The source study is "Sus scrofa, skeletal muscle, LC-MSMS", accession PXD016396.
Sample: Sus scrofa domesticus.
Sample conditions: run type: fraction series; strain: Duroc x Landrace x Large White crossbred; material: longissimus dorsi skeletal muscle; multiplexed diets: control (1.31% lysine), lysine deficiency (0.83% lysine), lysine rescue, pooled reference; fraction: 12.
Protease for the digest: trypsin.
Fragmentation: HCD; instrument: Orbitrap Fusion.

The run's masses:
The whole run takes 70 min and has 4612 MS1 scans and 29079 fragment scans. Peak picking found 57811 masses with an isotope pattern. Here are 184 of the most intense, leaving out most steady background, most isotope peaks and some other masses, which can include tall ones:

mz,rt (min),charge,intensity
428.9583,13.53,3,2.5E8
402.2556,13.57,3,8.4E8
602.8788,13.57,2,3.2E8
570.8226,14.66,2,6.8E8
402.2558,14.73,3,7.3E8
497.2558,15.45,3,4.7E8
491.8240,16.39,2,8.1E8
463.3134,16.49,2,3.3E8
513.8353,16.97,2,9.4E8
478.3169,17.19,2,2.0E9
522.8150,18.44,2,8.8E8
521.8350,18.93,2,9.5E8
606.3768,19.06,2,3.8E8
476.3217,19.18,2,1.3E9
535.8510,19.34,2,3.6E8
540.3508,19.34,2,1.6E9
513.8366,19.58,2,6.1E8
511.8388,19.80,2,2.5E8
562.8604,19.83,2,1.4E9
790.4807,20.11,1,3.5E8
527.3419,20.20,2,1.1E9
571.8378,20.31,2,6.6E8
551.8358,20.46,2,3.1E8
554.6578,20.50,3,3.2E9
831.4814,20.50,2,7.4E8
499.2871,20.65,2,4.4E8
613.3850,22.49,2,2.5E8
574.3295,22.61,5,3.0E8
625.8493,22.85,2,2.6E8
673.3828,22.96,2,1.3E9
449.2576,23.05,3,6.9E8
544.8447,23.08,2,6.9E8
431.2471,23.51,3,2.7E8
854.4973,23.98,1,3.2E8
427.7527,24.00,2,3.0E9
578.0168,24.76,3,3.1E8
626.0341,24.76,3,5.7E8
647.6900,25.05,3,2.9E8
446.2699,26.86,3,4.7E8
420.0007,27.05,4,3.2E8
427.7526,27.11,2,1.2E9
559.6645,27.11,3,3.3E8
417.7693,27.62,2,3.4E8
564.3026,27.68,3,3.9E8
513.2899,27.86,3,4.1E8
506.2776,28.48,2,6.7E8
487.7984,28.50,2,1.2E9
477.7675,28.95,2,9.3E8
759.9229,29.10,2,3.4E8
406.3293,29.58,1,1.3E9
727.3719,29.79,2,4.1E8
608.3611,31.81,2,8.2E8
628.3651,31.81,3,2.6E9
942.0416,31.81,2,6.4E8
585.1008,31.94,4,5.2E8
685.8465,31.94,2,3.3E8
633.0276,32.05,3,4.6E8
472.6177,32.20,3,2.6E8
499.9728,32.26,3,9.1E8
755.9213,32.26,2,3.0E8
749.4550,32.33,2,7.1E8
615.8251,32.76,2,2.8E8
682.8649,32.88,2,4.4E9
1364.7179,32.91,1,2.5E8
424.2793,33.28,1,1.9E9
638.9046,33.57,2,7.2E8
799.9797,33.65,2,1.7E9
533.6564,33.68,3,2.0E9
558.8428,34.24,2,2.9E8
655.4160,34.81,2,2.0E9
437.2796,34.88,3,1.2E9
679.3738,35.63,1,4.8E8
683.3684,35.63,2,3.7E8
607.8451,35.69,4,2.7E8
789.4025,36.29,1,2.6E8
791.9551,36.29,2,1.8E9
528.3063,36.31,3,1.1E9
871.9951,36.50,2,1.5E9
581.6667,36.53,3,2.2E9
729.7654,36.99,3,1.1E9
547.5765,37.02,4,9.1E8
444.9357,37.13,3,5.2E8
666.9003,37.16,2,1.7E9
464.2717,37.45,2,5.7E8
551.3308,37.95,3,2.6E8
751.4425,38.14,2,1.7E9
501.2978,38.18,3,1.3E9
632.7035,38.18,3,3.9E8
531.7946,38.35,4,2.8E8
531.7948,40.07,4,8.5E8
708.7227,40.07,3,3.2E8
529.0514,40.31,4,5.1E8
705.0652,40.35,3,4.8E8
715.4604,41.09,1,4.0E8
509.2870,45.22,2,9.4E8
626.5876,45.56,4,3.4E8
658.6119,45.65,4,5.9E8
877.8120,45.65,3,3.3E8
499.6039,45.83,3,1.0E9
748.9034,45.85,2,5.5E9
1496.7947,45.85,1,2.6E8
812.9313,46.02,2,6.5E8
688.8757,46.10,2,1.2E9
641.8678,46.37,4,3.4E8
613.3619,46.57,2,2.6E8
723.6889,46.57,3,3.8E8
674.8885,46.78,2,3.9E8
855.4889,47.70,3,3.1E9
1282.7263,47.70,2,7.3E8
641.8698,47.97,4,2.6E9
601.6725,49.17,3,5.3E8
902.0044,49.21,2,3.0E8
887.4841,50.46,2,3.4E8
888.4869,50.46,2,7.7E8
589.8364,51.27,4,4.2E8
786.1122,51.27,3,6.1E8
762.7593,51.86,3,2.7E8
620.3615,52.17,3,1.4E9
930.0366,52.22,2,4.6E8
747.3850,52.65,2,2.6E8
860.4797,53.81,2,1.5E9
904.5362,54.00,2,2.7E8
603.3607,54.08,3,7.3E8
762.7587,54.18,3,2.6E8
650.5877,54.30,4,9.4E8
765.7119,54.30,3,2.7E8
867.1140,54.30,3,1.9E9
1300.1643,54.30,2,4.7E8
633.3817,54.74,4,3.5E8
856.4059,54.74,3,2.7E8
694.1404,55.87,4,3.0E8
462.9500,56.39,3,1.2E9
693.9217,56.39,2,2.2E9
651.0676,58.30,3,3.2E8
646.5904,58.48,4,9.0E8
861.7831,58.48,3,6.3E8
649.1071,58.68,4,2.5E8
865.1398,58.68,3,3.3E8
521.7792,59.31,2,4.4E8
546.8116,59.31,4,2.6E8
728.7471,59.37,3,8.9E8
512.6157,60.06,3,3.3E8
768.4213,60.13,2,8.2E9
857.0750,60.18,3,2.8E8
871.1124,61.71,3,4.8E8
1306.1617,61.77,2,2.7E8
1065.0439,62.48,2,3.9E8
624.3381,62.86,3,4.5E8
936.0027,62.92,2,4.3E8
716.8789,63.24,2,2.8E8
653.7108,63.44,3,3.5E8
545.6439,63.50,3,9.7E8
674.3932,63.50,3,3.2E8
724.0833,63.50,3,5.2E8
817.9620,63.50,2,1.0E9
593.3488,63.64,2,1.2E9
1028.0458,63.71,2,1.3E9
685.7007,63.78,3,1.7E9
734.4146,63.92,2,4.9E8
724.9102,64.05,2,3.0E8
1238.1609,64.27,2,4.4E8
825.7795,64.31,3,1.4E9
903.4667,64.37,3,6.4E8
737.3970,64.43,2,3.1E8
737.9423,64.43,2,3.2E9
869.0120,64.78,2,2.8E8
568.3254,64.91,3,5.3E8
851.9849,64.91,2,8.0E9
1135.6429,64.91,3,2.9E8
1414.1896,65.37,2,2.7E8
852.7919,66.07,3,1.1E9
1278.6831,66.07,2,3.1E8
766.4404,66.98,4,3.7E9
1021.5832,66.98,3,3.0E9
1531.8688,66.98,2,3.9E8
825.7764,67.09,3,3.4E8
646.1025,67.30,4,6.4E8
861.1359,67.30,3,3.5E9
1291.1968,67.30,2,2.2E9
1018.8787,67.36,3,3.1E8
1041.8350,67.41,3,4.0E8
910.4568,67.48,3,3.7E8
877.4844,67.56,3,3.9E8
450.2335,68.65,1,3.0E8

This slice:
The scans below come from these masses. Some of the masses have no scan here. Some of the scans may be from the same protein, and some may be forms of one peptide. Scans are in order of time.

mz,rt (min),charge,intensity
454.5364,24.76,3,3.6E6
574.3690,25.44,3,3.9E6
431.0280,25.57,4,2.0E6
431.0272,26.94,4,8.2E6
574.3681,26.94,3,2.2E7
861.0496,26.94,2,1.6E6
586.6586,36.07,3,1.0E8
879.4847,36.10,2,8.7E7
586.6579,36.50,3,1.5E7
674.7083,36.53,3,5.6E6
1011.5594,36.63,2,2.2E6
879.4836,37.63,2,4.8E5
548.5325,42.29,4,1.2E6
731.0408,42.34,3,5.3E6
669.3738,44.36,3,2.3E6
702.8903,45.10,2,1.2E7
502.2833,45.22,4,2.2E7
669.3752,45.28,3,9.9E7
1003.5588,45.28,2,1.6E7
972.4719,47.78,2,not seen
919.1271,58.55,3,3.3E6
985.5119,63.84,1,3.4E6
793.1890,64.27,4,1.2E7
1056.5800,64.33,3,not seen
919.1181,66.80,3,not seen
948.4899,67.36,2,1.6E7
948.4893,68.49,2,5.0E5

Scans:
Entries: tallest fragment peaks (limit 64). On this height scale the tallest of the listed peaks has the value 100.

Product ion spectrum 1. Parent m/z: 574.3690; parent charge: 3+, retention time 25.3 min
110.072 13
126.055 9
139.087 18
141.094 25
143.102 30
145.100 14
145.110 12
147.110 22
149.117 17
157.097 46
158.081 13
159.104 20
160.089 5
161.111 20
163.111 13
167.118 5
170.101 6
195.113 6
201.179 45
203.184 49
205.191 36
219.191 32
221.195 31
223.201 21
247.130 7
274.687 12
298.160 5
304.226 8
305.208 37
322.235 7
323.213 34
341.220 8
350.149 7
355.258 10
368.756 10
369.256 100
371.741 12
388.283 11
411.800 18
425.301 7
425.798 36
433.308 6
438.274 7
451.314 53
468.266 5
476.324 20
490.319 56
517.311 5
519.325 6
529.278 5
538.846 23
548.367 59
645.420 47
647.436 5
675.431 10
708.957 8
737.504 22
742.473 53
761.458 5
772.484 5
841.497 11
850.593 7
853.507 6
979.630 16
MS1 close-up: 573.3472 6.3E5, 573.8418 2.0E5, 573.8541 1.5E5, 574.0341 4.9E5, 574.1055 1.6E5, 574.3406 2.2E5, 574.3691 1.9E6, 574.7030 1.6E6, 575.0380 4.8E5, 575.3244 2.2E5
Ranked matches:
#1 [iTRAQ8plex]-K[iTRAQ8plex]IEPPPK[iTRAQ8plex] (98%)
Source protein: Titin (A0A480SN35)
Peaks accounted for: y1 451.314, y2 548.367, y2^2 274.687, y3 645.420, y3^2 323.213, y4 742.473, y4^2 371.741, b1 737.504, b1^2 369.256, b2 850.593, b2^2 425.798, b3 979.630, b3^2 490.319, b4^2 538.846, y1-18 433.308, y5-18 853.507, PP-28 internal 167.118, PP internal 195.113

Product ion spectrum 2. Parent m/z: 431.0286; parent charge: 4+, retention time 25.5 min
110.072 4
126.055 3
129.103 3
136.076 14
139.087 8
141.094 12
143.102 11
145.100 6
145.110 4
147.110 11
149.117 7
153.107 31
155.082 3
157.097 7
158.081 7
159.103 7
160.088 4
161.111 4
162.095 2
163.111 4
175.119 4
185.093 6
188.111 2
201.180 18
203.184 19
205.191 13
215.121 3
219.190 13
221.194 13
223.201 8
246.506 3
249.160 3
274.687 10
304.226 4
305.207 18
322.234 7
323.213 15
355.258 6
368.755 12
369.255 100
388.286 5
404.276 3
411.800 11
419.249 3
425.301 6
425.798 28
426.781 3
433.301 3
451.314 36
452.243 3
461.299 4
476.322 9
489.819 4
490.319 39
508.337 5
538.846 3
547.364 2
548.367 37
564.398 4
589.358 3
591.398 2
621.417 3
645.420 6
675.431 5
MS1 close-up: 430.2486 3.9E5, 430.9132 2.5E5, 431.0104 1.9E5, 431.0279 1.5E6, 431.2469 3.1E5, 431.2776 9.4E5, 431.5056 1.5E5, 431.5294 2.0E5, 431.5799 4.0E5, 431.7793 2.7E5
Same neutral mass as scan 1, in a different charge state and at about the same time. Recurring here: scan 1's b2^2, b3^2, b4^2, y1, y2, y2^2, y3 and y3^2.
Ranked matches:
#1 [iTRAQ8plex]-K[iTRAQ8plex]IEPPPK[iTRAQ8plex] (99%)
Source protein: Titin (A0A480SN35)
Peaks accounted for: y1 451.314, y2 548.367, y2^2 274.687, y3 645.420, y3^2 323.213, b1^2 369.255, b2^2 425.798, b3^2 490.319, b4^2 538.846, y1-18 433.301, cleaved tag 305.207

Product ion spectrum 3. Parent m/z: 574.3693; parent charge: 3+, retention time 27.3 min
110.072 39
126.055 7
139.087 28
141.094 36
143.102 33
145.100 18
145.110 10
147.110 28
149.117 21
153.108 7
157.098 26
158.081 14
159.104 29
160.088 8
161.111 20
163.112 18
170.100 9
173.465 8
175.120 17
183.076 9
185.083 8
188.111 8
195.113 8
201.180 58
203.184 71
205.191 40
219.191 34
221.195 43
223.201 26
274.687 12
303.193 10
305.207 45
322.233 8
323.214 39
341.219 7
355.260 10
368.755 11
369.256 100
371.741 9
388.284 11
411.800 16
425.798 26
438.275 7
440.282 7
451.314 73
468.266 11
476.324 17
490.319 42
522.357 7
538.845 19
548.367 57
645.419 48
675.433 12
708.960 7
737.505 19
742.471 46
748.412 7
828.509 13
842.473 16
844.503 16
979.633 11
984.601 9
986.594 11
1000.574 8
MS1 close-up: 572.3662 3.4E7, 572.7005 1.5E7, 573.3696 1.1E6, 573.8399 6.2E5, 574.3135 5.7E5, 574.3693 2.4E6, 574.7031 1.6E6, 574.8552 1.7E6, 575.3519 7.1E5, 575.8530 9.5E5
The same neutral mass as scan 2, at another charge, but 2 min later. The peaks in common include that scan's b2^2, b3^2, b4^2, y1, y2, y2^2, y3 and y3^2.
Ranked matches:
#1 [iTRAQ8plex]-K[iTRAQ8plex]IEPPPK[iTRAQ8plex] (98%)
Source protein: Titin (A0A480SN35)
Peaks accounted for: y1 451.314, y2 548.367, y2^2 274.687, y3 645.419, y3^2 323.214, y4 742.471, y4^2 371.741, y6 984.601, b1 737.505, b1^2 369.256, b2^2 425.798, b3 979.633, b3^2 490.319, b4^2 538.845

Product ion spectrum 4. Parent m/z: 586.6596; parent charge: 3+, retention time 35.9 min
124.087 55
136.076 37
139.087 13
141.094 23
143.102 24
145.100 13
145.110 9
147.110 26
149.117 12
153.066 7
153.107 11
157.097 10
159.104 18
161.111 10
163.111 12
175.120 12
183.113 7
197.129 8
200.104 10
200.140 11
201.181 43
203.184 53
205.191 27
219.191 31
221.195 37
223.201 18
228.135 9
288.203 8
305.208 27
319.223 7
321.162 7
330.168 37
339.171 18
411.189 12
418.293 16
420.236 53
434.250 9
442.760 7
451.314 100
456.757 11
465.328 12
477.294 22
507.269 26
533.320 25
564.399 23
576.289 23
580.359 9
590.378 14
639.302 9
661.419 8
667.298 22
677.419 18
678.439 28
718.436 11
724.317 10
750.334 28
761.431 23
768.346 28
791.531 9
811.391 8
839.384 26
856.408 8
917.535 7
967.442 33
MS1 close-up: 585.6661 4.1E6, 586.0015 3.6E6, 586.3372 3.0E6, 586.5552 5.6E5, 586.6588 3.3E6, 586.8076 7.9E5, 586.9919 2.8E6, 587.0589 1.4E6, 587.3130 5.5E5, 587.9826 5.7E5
Ranked matches:
#1 [iTRAQ8plex]-DSC[Carbamidomethyl]TAQLNIK[iTRAQ8plex] (99%)
Source protein: Titin (A0A480SN35)
Peaks accounted for: y1 451.314, y2 564.399, y3 678.439, y4 791.531, b1 420.236, b2 507.269, b3 667.298, b4 768.346, b5 839.384, b6 967.442, y3-17 661.419, b4-18 750.334, a3 639.302, a5 811.391

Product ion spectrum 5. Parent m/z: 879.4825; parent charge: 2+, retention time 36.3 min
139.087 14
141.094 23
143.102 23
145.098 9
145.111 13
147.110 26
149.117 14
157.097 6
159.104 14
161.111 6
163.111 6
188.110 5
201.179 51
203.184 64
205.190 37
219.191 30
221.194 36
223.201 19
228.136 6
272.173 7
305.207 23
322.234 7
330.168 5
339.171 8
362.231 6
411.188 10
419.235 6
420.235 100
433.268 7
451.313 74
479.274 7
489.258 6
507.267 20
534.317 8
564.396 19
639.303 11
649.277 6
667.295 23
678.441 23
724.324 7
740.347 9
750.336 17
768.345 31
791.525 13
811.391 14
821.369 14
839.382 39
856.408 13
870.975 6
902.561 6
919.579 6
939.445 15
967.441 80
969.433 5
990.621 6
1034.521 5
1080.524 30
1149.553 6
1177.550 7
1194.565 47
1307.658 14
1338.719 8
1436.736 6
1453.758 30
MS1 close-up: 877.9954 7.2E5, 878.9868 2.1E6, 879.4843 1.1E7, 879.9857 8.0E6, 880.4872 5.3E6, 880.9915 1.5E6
Same neutral mass as scan 4, at another charge and at about the same time. Recurring here: that scan's b3, b4, b5, b6, y1, y2, y3 and y4.
Ranked matches:
#1 [iTRAQ8plex]-DSC[Carbamidomethyl]TAQLNIK[iTRAQ8plex] (99%)
Source protein: Titin (A0A480SN35)
Peaks accounted for: y1 451.313, y2 564.396, y3 678.441, y4 791.525, y5 919.579, y6 990.621, y9 1338.719, b1 420.235, b2 507.267, b3 667.295, b4 768.345, b5 839.382, b6 967.441, b7 1080.524, b8 1194.565, b9 1307.658, y5-17 902.561, b2-18 489.258, b3-18 649.277, b4-18 750.336, b5-18 821.369, b8-17 1177.550, a2 479.274, a3 639.303, a4 740.347, a5 811.391, a6 939.445, prec-17^2 870.975

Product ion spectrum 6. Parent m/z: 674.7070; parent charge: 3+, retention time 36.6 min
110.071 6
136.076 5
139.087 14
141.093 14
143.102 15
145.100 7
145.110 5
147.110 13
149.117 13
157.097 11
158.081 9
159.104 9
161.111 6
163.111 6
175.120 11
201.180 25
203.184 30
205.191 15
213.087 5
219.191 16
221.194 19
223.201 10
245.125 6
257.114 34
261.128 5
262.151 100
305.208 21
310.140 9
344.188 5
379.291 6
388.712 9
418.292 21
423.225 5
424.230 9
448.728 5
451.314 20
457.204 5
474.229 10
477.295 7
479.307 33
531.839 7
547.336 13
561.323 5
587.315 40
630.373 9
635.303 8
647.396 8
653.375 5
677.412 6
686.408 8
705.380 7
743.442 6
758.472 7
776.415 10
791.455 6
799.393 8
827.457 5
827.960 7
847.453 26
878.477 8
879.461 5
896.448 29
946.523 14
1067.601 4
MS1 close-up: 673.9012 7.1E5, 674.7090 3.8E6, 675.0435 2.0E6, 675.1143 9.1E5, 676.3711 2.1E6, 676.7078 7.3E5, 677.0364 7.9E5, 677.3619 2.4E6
Ranked matches:
#1 [iTRAQ8plex]-LEM[Oxidation]K[iTRAQ8plex]PPDIPDSR (99%)
Source protein: Titin (A0A480SN35)
Peaks accounted for: y1 175.120, y2 262.151, y4 474.229, y5 587.315, y7 799.393, y8 896.448, y8^2 448.728, b1 418.292, b2 547.336, y2-17 245.125, y4-17 457.204, b3-64 630.373, prec-64^3 653.375, PPD internal 310.140, PPDI internal 423.225, PPDIPD internal 635.303

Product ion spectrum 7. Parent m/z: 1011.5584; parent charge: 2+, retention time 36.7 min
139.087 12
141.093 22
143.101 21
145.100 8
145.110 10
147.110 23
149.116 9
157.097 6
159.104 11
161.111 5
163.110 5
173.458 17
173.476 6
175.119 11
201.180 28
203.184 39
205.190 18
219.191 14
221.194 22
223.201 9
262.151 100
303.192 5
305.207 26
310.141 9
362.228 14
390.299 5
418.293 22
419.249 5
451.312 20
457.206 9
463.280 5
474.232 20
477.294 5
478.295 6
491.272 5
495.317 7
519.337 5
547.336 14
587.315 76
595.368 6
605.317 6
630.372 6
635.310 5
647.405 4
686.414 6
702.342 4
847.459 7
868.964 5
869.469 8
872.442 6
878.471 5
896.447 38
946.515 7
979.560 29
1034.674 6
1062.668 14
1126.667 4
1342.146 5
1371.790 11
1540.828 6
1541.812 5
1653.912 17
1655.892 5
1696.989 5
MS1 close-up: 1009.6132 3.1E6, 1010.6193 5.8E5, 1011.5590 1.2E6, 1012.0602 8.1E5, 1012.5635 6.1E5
The same neutral mass as scan 6, in a different charge state and at about the same time. The peaks in common include scan 6's b1, b2, y1, y2, y4, y5 and y8.
Ranked matches:
#1 [iTRAQ8plex]-LEM[Oxidation]K[iTRAQ8plex]PPDIPDSR (99%)
Source protein: Titin (A0A480SN35)
Peaks accounted for: y1 175.119, y2 262.151, y4 474.232, y5 587.315, y6 702.342, y8 896.447, b1 418.293, b2 547.336, b4 1126.667, y4-17 457.206, y11-64 1540.828, b3-64 630.372, a1 390.299, prec-64^2 979.560, PPD internal 310.141

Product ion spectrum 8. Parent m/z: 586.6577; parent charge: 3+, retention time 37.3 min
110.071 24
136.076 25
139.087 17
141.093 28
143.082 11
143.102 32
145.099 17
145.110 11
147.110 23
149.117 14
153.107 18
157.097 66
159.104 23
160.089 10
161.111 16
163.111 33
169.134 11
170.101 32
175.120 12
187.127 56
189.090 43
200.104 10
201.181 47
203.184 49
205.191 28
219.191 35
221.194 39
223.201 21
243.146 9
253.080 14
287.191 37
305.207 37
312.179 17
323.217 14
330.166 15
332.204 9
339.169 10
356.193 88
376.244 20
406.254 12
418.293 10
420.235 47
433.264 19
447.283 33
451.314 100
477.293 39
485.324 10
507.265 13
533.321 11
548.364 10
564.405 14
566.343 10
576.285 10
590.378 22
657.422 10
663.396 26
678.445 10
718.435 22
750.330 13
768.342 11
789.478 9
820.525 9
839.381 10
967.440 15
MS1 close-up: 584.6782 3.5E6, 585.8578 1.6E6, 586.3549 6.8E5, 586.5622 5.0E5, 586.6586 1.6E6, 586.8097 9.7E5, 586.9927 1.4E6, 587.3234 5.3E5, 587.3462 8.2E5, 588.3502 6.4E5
The same neutral mass as scan 5, in a different charge state. Shared peaks include that scan's b1, b2, b4, b5, b6, y1, y2 and y3.
Ranked matches:
#1 [iTRAQ8plex]-DSC[Carbamidomethyl]TAQLNIK[iTRAQ8plex] (99%)
Source protein: Titin (A0A480SN35)
Peaks accounted for: y1 451.314, y2 564.405, y3 678.445, b1 420.235, b2 507.265, b4 768.342, b5 839.381, b6 967.440, b4-18 750.330, cleaved tag 305.207

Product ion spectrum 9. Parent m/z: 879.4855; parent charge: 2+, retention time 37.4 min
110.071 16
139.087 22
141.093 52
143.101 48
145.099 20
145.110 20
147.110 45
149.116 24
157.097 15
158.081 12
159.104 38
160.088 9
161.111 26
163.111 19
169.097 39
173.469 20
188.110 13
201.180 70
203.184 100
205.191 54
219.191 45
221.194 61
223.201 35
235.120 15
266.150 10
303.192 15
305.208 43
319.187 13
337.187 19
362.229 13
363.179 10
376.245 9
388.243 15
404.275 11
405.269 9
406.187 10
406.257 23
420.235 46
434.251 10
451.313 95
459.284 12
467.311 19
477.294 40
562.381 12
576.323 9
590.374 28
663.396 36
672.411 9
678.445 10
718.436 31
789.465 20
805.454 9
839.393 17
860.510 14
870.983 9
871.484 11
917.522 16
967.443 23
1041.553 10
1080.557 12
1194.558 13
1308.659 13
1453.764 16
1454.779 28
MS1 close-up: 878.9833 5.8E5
Same neutral mass as scan 4, at another charge. Recurring here: that scan's b1, b5, b6, y1 and y3.
Ranked matches:
#1 [iTRAQ8plex]-DSC[Carbamidomethyl]TAQLNIK[iTRAQ8plex] (90%)
Source protein: Titin (A0A480SN35)
Peaks accounted for: y1 451.313, y3 678.445, b1 420.235, b5 839.393, b6 967.443, b8 1194.558, prec-17^2 870.983, prec-17^2+i 871.484

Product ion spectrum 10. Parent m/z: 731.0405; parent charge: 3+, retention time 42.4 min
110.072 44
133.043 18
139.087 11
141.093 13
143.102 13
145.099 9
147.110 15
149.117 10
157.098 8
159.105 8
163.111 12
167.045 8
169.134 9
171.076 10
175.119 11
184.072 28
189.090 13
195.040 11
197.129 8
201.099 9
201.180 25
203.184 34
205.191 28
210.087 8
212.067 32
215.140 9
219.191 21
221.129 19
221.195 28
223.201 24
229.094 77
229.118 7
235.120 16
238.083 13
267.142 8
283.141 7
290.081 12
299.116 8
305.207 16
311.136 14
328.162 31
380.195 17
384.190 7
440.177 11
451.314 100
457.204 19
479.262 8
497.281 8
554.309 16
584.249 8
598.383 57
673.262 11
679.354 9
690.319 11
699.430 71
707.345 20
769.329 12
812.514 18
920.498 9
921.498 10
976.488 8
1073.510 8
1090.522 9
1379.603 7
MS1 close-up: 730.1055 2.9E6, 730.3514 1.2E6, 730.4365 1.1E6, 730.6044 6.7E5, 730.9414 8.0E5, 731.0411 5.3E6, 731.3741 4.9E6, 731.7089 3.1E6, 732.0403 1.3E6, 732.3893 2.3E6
Ranked matches:
#1 NNVEIHPTANC[Carbamidomethyl]EITFK[iTRAQ8plex] (99%)
Source protein: Titin (A0A480SN35)
Peaks accounted for: y1 451.314, y2 598.383, y3 699.430, y4 812.514, b2 229.094, b3 328.162, b4 457.204, b6 707.345, b9 976.488, b10 1090.522, b12 1379.603, b2-17 212.067, b3-17 311.136, b4-17 440.177, b6-17 690.319, b10-17 1073.510, a2 201.099, a6 679.354, IT-18 internal 197.129, IT internal 215.140, VE internal 229.118, HP internal 235.120, C[Carbamidomethyl]E internal 290.081, EIH internal 380.195, PTAN internal 384.190, VEIH internal 479.262, PTANC[Carbamidomethyl]E internal 673.262, Imm-H 110.072, Imm-C(cam) 133.043

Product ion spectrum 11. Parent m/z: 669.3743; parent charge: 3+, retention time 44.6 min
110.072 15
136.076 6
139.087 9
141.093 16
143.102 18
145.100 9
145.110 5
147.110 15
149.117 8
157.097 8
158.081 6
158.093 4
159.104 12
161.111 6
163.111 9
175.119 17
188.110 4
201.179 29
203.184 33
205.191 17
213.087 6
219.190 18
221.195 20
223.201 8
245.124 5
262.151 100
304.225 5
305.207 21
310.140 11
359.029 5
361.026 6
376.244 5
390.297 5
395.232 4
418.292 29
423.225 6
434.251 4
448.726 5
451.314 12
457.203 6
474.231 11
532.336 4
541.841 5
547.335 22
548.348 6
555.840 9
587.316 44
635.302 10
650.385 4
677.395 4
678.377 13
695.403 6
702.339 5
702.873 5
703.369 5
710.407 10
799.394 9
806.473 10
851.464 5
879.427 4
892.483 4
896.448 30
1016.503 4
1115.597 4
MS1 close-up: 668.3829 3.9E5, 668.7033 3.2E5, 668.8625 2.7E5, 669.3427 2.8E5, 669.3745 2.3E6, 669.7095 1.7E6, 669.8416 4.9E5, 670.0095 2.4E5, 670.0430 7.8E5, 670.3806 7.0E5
Relative to scan 6, the neutral mass is about 16.00 Da lighter. Recurring here: scan 6's b2, y1, y2, y4, y5, y7, y8 and y8^2.
Ranked matches:
#1 [iTRAQ8plex]-LEMK[iTRAQ8plex]PPDIPDSR (99%)
Source protein: Titin (A0A480SN35)
Peaks accounted for: y1 175.119, y2 262.151, y4 474.231, y5 587.316, y6 702.339, y7 799.394, y8 896.448, y8^2 448.726, b1 418.292, b2 547.335, b3 678.377, b4^2 555.840, b7^2 710.407, y1-17 158.093, y2-17 245.124, y4-17 457.203, y8-17 879.427, b9-18^2 806.473, a1 390.297, a3 650.385, PD internal 213.087, PPD internal 310.140, PPDI internal 423.225, PPDIPD internal 635.302

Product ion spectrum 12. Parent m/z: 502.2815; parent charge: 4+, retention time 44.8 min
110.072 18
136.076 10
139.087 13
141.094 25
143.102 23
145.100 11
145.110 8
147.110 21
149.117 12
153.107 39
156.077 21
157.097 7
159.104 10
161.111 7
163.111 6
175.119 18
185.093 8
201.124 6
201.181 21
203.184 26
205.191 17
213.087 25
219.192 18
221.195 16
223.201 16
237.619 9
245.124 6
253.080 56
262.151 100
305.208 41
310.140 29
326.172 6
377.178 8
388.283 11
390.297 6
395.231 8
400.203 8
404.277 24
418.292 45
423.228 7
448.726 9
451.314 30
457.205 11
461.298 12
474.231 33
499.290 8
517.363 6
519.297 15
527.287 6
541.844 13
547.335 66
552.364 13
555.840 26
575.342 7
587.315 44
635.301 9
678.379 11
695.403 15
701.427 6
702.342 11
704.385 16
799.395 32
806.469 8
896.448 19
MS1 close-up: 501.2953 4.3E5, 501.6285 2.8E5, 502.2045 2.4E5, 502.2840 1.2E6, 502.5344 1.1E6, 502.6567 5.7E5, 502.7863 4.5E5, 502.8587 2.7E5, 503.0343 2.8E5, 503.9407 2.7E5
The same neutral mass as scan 11, in a different charge state and at about the same time. Shared peaks include scan 11's y1, y2, y4, y5, y6, y7, y8 and y8^2.
Ranked matches:
#1 [iTRAQ8plex]-LEMK[iTRAQ8plex]PPDIPDSR (99%)
Source protein: Titin (A0A480SN35)
Peaks accounted for: y1 175.119, y2 262.151, y3 377.178, y4 474.231, y4^2 237.619, y5 587.315, y6 702.342, y7 799.395, y7^2 400.203, y8 896.448, y8^2 448.726, b1 418.292, b2 547.335, b3 678.379, b4^2 555.840, y2-17 245.124, y4-17 457.205, b9-18^2 806.469, a1 390.297, PPD internal 310.140, PDI internal 326.172, PPDIPD internal 635.301

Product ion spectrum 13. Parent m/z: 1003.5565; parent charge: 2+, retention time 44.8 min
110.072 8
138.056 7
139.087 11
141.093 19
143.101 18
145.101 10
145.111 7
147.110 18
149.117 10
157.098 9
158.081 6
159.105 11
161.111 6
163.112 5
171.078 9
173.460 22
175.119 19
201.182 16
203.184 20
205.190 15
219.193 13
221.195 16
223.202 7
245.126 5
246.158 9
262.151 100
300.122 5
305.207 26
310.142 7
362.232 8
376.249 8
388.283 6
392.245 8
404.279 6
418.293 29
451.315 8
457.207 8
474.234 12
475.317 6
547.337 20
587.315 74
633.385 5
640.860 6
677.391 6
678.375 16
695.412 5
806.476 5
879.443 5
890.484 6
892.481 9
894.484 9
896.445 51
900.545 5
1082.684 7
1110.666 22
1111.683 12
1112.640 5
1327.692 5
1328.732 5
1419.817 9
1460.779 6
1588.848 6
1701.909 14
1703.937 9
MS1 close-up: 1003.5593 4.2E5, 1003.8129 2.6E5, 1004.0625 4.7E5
The same neutral mass as scan 12, in a different charge state and at about the same time. Recurring here: that scan's b1, b2, b3, y1, y2, y4, y5 and y8.
Ranked matches:
#1 [iTRAQ8plex]-LEMK[iTRAQ8plex]PPDIPDSR (99%)
Source protein: Titin (A0A480SN35)
Peaks accounted for: y1 175.119, y2 262.151, y4 474.234, y5 587.315, y8 896.445, y9 1328.732, y11 1588.848, b1 418.293, b2 547.337, b3 678.375, b4 1110.666, b7 1419.817, y2-17 245.126, y4-17 457.207, b9-18^2 806.476, a4 1082.684, PPD internal 310.142

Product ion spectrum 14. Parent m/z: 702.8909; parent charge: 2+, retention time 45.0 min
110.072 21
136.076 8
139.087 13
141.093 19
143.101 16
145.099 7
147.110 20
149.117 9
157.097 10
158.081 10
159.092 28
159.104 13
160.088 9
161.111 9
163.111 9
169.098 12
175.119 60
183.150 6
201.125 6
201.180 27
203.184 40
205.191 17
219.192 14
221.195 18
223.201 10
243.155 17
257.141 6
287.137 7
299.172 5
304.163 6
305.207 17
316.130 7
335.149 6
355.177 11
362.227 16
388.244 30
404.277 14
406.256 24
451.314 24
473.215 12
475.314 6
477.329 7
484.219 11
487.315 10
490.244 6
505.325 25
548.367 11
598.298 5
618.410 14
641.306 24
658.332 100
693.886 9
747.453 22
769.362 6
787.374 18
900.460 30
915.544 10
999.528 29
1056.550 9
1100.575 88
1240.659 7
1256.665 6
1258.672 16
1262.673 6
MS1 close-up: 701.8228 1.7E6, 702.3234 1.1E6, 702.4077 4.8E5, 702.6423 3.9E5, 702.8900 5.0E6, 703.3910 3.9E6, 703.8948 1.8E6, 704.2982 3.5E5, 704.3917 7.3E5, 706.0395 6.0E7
Ranked matches:
#1 [iTRAQ8plex]-TVIEPAWER (99%)
Source protein: Titin (A0A480SN35)
Peaks accounted for: y1 175.119, y2 304.163, y3 490.244, y5 658.332, y6 787.374, y7 900.460, y8 999.528, b1 406.256, b2 505.325, b3 618.410, b4 747.453, b6 915.544, y2-17 287.137, y3-17 473.215, y5-17 641.306, y6-18 769.362, b2-18 487.315, a2 477.329, prec-18^2 693.886, PA internal 169.098, WE internal 316.130, PAW internal 355.177, EPAW internal 484.219, Imm-W 159.092

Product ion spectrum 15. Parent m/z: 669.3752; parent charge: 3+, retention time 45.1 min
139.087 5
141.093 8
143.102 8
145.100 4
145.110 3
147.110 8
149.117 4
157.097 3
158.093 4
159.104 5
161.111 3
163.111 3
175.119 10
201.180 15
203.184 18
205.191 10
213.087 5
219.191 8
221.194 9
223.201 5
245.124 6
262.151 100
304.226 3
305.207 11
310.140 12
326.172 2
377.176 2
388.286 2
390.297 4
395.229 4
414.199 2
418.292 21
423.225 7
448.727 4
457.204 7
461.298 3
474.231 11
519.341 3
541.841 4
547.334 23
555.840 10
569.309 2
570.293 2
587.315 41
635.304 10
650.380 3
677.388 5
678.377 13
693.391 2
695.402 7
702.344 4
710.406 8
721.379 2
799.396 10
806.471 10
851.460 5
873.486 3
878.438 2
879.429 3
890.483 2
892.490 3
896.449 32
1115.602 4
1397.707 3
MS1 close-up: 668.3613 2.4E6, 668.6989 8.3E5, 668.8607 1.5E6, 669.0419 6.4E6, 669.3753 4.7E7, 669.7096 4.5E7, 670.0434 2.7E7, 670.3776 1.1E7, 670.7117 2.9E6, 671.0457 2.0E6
Same precursor as scan 11 and at about the same time. Recurring here: scan 11's y1, y2, y4, y5, y6, y7, y8 and y8^2.
Ranked matches:
#1 [iTRAQ8plex]-LEMK[iTRAQ8plex]PPDIPDSR (99%)
Source protein: Titin (A0A480SN35)
Peaks accounted for: y1 175.119, y2 262.151, y3 377.176, y4 474.231, y5 587.315, y6 702.344, y7 799.396, y8 896.449, y8^2 448.727, b1 418.292, b2 547.334, b3 678.377, b4^2 555.840, b7^2 710.406, y1-17 158.093, y2-17 245.124, y4-17 457.204, y5-18 569.309, y5-17 570.293, y8-18 878.438, y8-17 879.429, b9-18^2 806.471, a1 390.297, a2 519.341, a3 650.380, PD internal 213.087, PPD internal 310.140, PDI internal 326.172, PPDI internal 423.225, PPDIPD internal 635.304, EMK[iTRAQ8plex] internal 693.391

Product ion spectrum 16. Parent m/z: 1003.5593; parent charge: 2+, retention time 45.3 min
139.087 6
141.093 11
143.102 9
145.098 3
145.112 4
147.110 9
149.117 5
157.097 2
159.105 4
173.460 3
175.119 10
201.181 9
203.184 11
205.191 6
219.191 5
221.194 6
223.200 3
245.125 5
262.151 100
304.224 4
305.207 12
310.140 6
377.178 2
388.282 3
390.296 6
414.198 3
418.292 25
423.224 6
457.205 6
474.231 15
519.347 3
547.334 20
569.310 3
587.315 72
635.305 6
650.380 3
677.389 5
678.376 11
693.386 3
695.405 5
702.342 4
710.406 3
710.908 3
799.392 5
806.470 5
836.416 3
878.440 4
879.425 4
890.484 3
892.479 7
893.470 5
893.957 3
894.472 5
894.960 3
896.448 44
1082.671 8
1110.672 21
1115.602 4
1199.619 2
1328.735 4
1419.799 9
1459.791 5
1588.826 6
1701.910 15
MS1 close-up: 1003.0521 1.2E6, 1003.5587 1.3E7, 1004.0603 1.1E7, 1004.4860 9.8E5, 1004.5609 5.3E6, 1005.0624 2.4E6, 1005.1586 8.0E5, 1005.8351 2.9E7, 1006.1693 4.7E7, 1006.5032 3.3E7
Same neutral mass as scan 15, at another charge and at about the same time. The peaks in common include scan 15's y1, y2, y3, y4, y5, y6, y7 and y8.
Ranked matches:
#1 [iTRAQ8plex]-LEMK[iTRAQ8plex]PPDIPDSR (99%)
Source protein: Titin (A0A480SN35)
Peaks accounted for: y1 175.119, y2 262.151, y3 377.178, y4 474.231, y5 587.315, y6 702.342, y7 799.392, y8 896.448, y9 1328.735, y10 1459.791, y11 1588.826, b1 418.292, b2 547.334, b3 678.376, b4 1110.672, b7 1419.799, b7^2 710.406, y2-17 245.125, y4-17 457.205, y5-18 569.310, y8-18 878.440, y8-17 879.425, b9-18^2 806.470, a1 390.296, a2 519.347, a3 650.380, PPD internal 310.140, PPDI internal 423.224, PPDIPD internal 635.305, EMK[iTRAQ8plex] internal 693.386, b7^2+i 710.908

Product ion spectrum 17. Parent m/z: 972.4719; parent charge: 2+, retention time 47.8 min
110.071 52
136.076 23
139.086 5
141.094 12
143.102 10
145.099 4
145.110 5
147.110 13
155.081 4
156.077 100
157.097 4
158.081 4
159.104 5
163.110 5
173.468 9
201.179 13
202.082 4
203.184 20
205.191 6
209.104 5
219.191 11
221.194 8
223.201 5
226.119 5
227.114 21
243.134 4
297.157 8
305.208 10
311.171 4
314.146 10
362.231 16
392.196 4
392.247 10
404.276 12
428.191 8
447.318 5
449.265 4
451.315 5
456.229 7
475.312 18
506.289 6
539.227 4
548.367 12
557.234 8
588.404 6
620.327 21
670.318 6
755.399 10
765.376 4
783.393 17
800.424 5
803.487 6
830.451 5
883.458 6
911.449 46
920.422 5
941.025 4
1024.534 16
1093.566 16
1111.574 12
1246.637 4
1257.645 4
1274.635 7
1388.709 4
Ranked matches:
#1 [iTRAQ8plex]-SGGNYQISYLENSAH (99%)
Source protein: Titin (A0A480SN35)
Peaks accounted for: y1 156.077, y2 227.114, y3 314.146, y4 428.191, y5 557.234, y6 670.318, y8 920.422, b1 392.247, b2 449.265, b3 506.289, b4 620.327, b5 783.393, b6 911.449, b7 1024.534, b8 1111.574, b9 1274.635, y2-18 209.104, y5-18 539.227, b5-18 765.376, b8-18 1093.566, a5 755.399, a6 883.458, a9 1246.637, NS internal 202.082, LE internal 243.134, Imm-H 110.071, Imm-Y 136.076

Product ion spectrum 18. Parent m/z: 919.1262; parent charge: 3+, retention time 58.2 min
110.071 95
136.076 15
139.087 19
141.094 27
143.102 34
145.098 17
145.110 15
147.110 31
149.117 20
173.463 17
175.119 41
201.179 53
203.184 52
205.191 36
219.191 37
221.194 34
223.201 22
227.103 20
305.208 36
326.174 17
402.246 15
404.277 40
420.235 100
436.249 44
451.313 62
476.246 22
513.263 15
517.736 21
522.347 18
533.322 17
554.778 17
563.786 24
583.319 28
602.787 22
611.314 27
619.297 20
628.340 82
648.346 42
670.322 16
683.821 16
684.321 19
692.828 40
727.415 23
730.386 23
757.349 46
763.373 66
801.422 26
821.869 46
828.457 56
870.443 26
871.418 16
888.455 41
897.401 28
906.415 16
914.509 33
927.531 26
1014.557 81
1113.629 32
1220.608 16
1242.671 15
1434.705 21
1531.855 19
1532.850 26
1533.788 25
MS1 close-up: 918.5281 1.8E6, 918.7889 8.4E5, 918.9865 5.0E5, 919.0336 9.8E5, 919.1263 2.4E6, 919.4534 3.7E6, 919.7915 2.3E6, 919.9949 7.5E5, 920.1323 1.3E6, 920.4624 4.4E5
Ranked matches:
#1 [iTRAQ8plex]-MFFASHTEEEEVSVTVPEVQR (99%)
Source protein: Titin (A0A480SN35)
Peaks accounted for: y1 175.119, y3 402.246, y5 628.340, y6 727.415, y7 828.457, y8 927.531, y9 1014.557, y10 1113.629, y11 1242.671, b1 436.249, b2 583.319, b3 730.386, b4 801.422, b5 888.455, b6^2 513.263, b7^2 563.786, b9^2 692.828, b10^2 757.349, b11^2 821.869, b12^2 871.418, y5-17 611.314, b5-18 870.443, b7-18^2 554.778, b8-18^2 619.297, b9-18^2 683.821, PE internal 227.103, VPE internal 326.174, Imm-H 110.071, b9-18^2+i 684.321

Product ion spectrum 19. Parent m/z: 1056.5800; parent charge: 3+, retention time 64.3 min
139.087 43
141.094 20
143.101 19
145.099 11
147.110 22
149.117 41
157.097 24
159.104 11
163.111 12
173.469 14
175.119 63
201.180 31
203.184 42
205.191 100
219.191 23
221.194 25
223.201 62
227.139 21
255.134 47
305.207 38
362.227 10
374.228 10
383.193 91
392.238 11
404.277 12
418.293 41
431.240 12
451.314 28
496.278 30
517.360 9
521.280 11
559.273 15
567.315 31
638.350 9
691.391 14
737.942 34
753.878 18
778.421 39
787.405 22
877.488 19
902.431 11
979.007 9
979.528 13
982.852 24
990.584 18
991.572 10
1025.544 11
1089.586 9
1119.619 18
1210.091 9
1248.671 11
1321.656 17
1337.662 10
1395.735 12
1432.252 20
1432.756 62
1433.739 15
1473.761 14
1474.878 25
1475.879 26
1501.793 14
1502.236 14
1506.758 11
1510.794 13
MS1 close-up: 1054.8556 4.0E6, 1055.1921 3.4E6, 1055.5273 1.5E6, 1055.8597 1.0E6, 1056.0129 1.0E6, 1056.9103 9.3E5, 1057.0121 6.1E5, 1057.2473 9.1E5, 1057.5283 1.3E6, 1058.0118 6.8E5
Ranked matches:
#1 [iTRAQ8plex]-SEK[iTRAQ8plex]EEK[iTRAQ8plex]EFEELVSFIQQR (99%)
Source protein: Titin (A0A480SN35)
Peaks accounted for: y1 175.119, y3 431.240, y5 691.391, y6 778.421, y7 877.488, y8 990.584, y9 1119.619, y10 1248.671, y11 1395.735, b1 392.238, b2 521.280, b10^2 1089.586, y12-18 1506.758, y12-18^2 753.878

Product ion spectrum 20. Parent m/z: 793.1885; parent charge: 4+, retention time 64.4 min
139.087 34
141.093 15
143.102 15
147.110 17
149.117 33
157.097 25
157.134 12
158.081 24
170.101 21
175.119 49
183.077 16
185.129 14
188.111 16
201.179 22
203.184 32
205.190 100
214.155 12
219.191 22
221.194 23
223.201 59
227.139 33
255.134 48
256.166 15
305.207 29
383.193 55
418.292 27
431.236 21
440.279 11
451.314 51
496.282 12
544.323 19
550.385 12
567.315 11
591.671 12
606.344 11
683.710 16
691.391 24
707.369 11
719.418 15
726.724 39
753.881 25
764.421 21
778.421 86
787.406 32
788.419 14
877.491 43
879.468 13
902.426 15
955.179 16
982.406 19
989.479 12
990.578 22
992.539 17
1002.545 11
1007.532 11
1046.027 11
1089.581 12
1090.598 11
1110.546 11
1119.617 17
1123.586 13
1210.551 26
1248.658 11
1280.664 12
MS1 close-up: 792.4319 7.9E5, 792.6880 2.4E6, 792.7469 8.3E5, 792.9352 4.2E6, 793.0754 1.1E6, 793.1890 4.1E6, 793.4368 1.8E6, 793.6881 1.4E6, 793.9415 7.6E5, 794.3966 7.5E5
Ranked matches:
#1 [iTRAQ8plex]-SEK[iTRAQ8plex]EEK[iTRAQ8plex]EFEELVSFIQQR picked at isotope +2 (99%)
Source protein: Titin (A0A480SN35)
Peaks accounted for: y1 175.119, y3 431.236, y4 544.323, y5 691.391, y6 778.421, y7 877.491, y8 990.578, y9 1119.617, y10 1248.658, b5^2 606.344, b7^3 591.671, b9^3 683.710, b10^2 1089.581, b10^3 726.724, b11^3 764.421, y12-18^2 753.881, prec-17^4 788.419

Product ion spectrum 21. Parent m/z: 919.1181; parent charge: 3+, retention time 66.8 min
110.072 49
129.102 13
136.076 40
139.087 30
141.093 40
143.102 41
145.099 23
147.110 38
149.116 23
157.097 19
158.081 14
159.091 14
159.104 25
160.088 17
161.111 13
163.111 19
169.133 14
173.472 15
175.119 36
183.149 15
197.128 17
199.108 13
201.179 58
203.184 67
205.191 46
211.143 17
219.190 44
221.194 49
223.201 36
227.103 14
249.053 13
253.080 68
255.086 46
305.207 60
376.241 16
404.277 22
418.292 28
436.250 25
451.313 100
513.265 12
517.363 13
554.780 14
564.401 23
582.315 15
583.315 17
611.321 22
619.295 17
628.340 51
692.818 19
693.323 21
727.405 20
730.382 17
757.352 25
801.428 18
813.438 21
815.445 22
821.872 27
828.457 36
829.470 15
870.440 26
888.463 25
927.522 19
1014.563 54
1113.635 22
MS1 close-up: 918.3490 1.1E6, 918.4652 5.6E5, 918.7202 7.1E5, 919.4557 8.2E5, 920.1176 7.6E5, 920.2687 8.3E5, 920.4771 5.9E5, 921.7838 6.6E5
The same precursor as scan 18, but 9 min later. Recurring here: that scan's b11^2, y1, y5, y6, y7, y8, y9 and y10.
Ranked matches:
#1 [iTRAQ8plex]-MFFASHTEEEEVSVTVPEVQR (99%)
Source protein: Titin (A0A480SN35)
Peaks accounted for: y1 175.119, y5 628.340, y6 727.405, y7 828.457, y8 927.522, y9 1014.563, y10 1113.635, b1 436.250, b2 583.315, b3 730.382, b4 801.428, b5 888.463, b6^2 513.265, b9^2 692.818, b10^2 757.352, b11^2 821.872, y5-17 611.321, b5-18 870.440, b7-18^2 554.780, b8-18^2 619.295, Imm-H 110.072, b9^2+i 693.323

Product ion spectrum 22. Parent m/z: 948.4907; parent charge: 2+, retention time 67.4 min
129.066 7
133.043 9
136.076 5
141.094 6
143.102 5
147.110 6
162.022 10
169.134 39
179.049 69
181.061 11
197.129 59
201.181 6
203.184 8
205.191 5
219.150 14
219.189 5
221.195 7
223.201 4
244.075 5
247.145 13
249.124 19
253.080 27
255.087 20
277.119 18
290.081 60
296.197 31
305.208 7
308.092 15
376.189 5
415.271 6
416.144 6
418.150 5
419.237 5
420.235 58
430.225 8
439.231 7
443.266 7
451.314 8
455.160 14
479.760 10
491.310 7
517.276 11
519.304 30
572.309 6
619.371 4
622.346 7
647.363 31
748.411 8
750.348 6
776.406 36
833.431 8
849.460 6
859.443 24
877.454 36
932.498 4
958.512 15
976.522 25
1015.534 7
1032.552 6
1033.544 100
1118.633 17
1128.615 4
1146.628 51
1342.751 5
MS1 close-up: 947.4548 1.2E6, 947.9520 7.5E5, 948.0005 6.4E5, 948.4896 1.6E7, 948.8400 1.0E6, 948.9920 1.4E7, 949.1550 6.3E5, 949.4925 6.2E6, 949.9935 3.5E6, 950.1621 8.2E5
Ranked matches:
#1 [iTRAQ8plex]-DVQETVGLPVVFEC[Carbamidomethyl] (99%)
Source protein: Titin (A0A480SN35)
Peaks accounted for: y1 179.049, y2 308.092, y3 455.160, y6 750.348, b1 420.235, b2 519.304, b3 647.363, b4 776.406, b5 877.454, b6 976.522, b7 1033.544, b8 1146.628, b10 1342.751, y2-18 290.081, b5-18 859.443, b6-18 958.512, b7-18 1015.534, b8-18 1128.615, a2 491.310, a3 619.371, a4 748.411, a5 849.460, a8 1118.633, PV-28 internal 169.134, PV internal 197.129, VF-28 internal 219.150, VF internal 247.145, FE-28 internal 249.124, FE internal 277.119, PVV internal 296.197, PVVF internal 443.266, PVVFE internal 572.309, Imm-C(cam) 133.043

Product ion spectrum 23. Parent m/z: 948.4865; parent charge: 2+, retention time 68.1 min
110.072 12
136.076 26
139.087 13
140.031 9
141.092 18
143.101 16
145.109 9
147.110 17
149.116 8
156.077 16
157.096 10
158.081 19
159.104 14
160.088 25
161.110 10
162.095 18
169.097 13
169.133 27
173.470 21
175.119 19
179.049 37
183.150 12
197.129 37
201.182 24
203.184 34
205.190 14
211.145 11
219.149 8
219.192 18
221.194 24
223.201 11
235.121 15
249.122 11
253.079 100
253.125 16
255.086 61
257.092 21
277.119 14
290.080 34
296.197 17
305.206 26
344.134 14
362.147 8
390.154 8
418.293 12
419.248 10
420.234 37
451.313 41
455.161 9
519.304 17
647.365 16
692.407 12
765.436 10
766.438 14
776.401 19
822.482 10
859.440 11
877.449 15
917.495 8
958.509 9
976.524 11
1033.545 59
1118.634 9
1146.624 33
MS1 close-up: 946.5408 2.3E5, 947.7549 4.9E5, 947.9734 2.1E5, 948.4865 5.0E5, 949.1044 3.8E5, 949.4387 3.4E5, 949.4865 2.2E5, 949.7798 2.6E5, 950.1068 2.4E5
The same precursor as scan 22. The peaks in common include scan 22's b3, b4, b5, b6, b7, b8, y1 and y3.
Ranked matches:
#1 [iTRAQ8plex]-DVQETVGLPVVFEC[Carbamidomethyl] (99%)
Source protein: Titin (A0A480SN35)
Peaks accounted for: y1 179.049, y3 455.161, b1 420.234, b2 519.304, b3 647.365, b4 776.401, b5 877.449, b6 976.524, b7 1033.545, b8 1146.624, y2-18 290.080, b5-18 859.440, b6-18 958.509, a8 1118.634, PVV internal 296.197

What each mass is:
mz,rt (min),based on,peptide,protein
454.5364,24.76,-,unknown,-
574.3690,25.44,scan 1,[iTRAQ8plex]-K[iTRAQ8plex]IEPPPK[iTRAQ8plex],Titin (A0A480SN35)
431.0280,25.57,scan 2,[iTRAQ8plex]-K[iTRAQ8plex]IEPPPK[iTRAQ8plex],Titin (A0A480SN35)
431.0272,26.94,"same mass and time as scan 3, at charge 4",[iTRAQ8plex]-K[iTRAQ8plex]IEPPPK[iTRAQ8plex],Titin (A0A480SN35)
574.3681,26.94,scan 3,[iTRAQ8plex]-K[iTRAQ8plex]IEPPPK[iTRAQ8plex],Titin (A0A480SN35)
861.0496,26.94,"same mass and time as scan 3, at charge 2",[iTRAQ8plex]-K[iTRAQ8plex]IEPPPK[iTRAQ8plex],Titin (A0A480SN35)
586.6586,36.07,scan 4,[iTRAQ8plex]-DSC[Carbamidomethyl]TAQLNIK[iTRAQ8plex],Titin (A0A480SN35)
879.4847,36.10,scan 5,[iTRAQ8plex]-DSC[Carbamidomethyl]TAQLNIK[iTRAQ8plex],Titin (A0A480SN35)
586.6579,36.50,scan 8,[iTRAQ8plex]-DSC[Carbamidomethyl]TAQLNIK[iTRAQ8plex],Titin (A0A480SN35)
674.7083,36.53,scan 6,[iTRAQ8plex]-LEM[Oxidation]K[iTRAQ8plex]PPDIPDSR,Titin (A0A480SN35)
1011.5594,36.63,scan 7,[iTRAQ8plex]-LEM[Oxidation]K[iTRAQ8plex]PPDIPDSR,Titin (A0A480SN35)
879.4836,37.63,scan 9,[iTRAQ8plex]-DSC[Carbamidomethyl]TAQLNIK[iTRAQ8plex],Titin (A0A480SN35)
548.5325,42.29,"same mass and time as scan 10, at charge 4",NNVEIHPTANC[Carbamidomethyl]EITFK[iTRAQ8plex],Titin (A0A480SN35)
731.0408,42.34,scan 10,NNVEIHPTANC[Carbamidomethyl]EITFK[iTRAQ8plex],Titin (A0A480SN35)
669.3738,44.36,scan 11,[iTRAQ8plex]-LEMK[iTRAQ8plex]PPDIPDSR,Titin (A0A480SN35)
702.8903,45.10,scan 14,[iTRAQ8plex]-TVIEPAWER,Titin (A0A480SN35)
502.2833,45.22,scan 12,[iTRAQ8plex]-LEMK[iTRAQ8plex]PPDIPDSR,Titin (A0A480SN35)
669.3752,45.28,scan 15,[iTRAQ8plex]-LEMK[iTRAQ8plex]PPDIPDSR,Titin (A0A480SN35)
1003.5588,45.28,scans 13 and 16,[iTRAQ8plex]-LEMK[iTRAQ8plex]PPDIPDSR,Titin (A0A480SN35)
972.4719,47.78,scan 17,[iTRAQ8plex]-SGGNYQISYLENSAH,Titin (A0A480SN35)
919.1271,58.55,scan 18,[iTRAQ8plex]-MFFASHTEEEEVSVTVPEVQR,Titin (A0A480SN35)
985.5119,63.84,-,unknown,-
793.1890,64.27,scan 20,[iTRAQ8plex]-SEK[iTRAQ8plex]EEK[iTRAQ8plex]EFEELVSFIQQR picked at isotope +2,Titin (A0A480SN35)
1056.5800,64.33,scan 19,[iTRAQ8plex]-SEK[iTRAQ8plex]EEK[iTRAQ8plex]EFEELVSFIQQR,Titin (A0A480SN35)
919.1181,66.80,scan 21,[iTRAQ8plex]-MFFASHTEEEEVSVTVPEVQR,Titin (A0A480SN35)
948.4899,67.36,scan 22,[iTRAQ8plex]-DVQETVGLPVVFEC[Carbamidomethyl],Titin (A0A480SN35)
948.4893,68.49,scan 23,[iTRAQ8plex]-DVQETVGLPVVFEC[Carbamidomethyl],Titin (A0A480SN35)

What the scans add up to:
- Scans 1, 2, 3, 4, 5, 6, 7, 8, 9, 10, 11, 12, 13, 14, 15, 16, 17, 18, 19, 20, 21, 22 and 23: 9 peptides of Titin (A0A480SN35). These scans cover residues 3532-3545, 3662-3676, 3701-3710, 3753-3768, 4099-4116, 4208-4216, 4397-4408, 4715-4735 and 4750-4756 of its 28113 residues.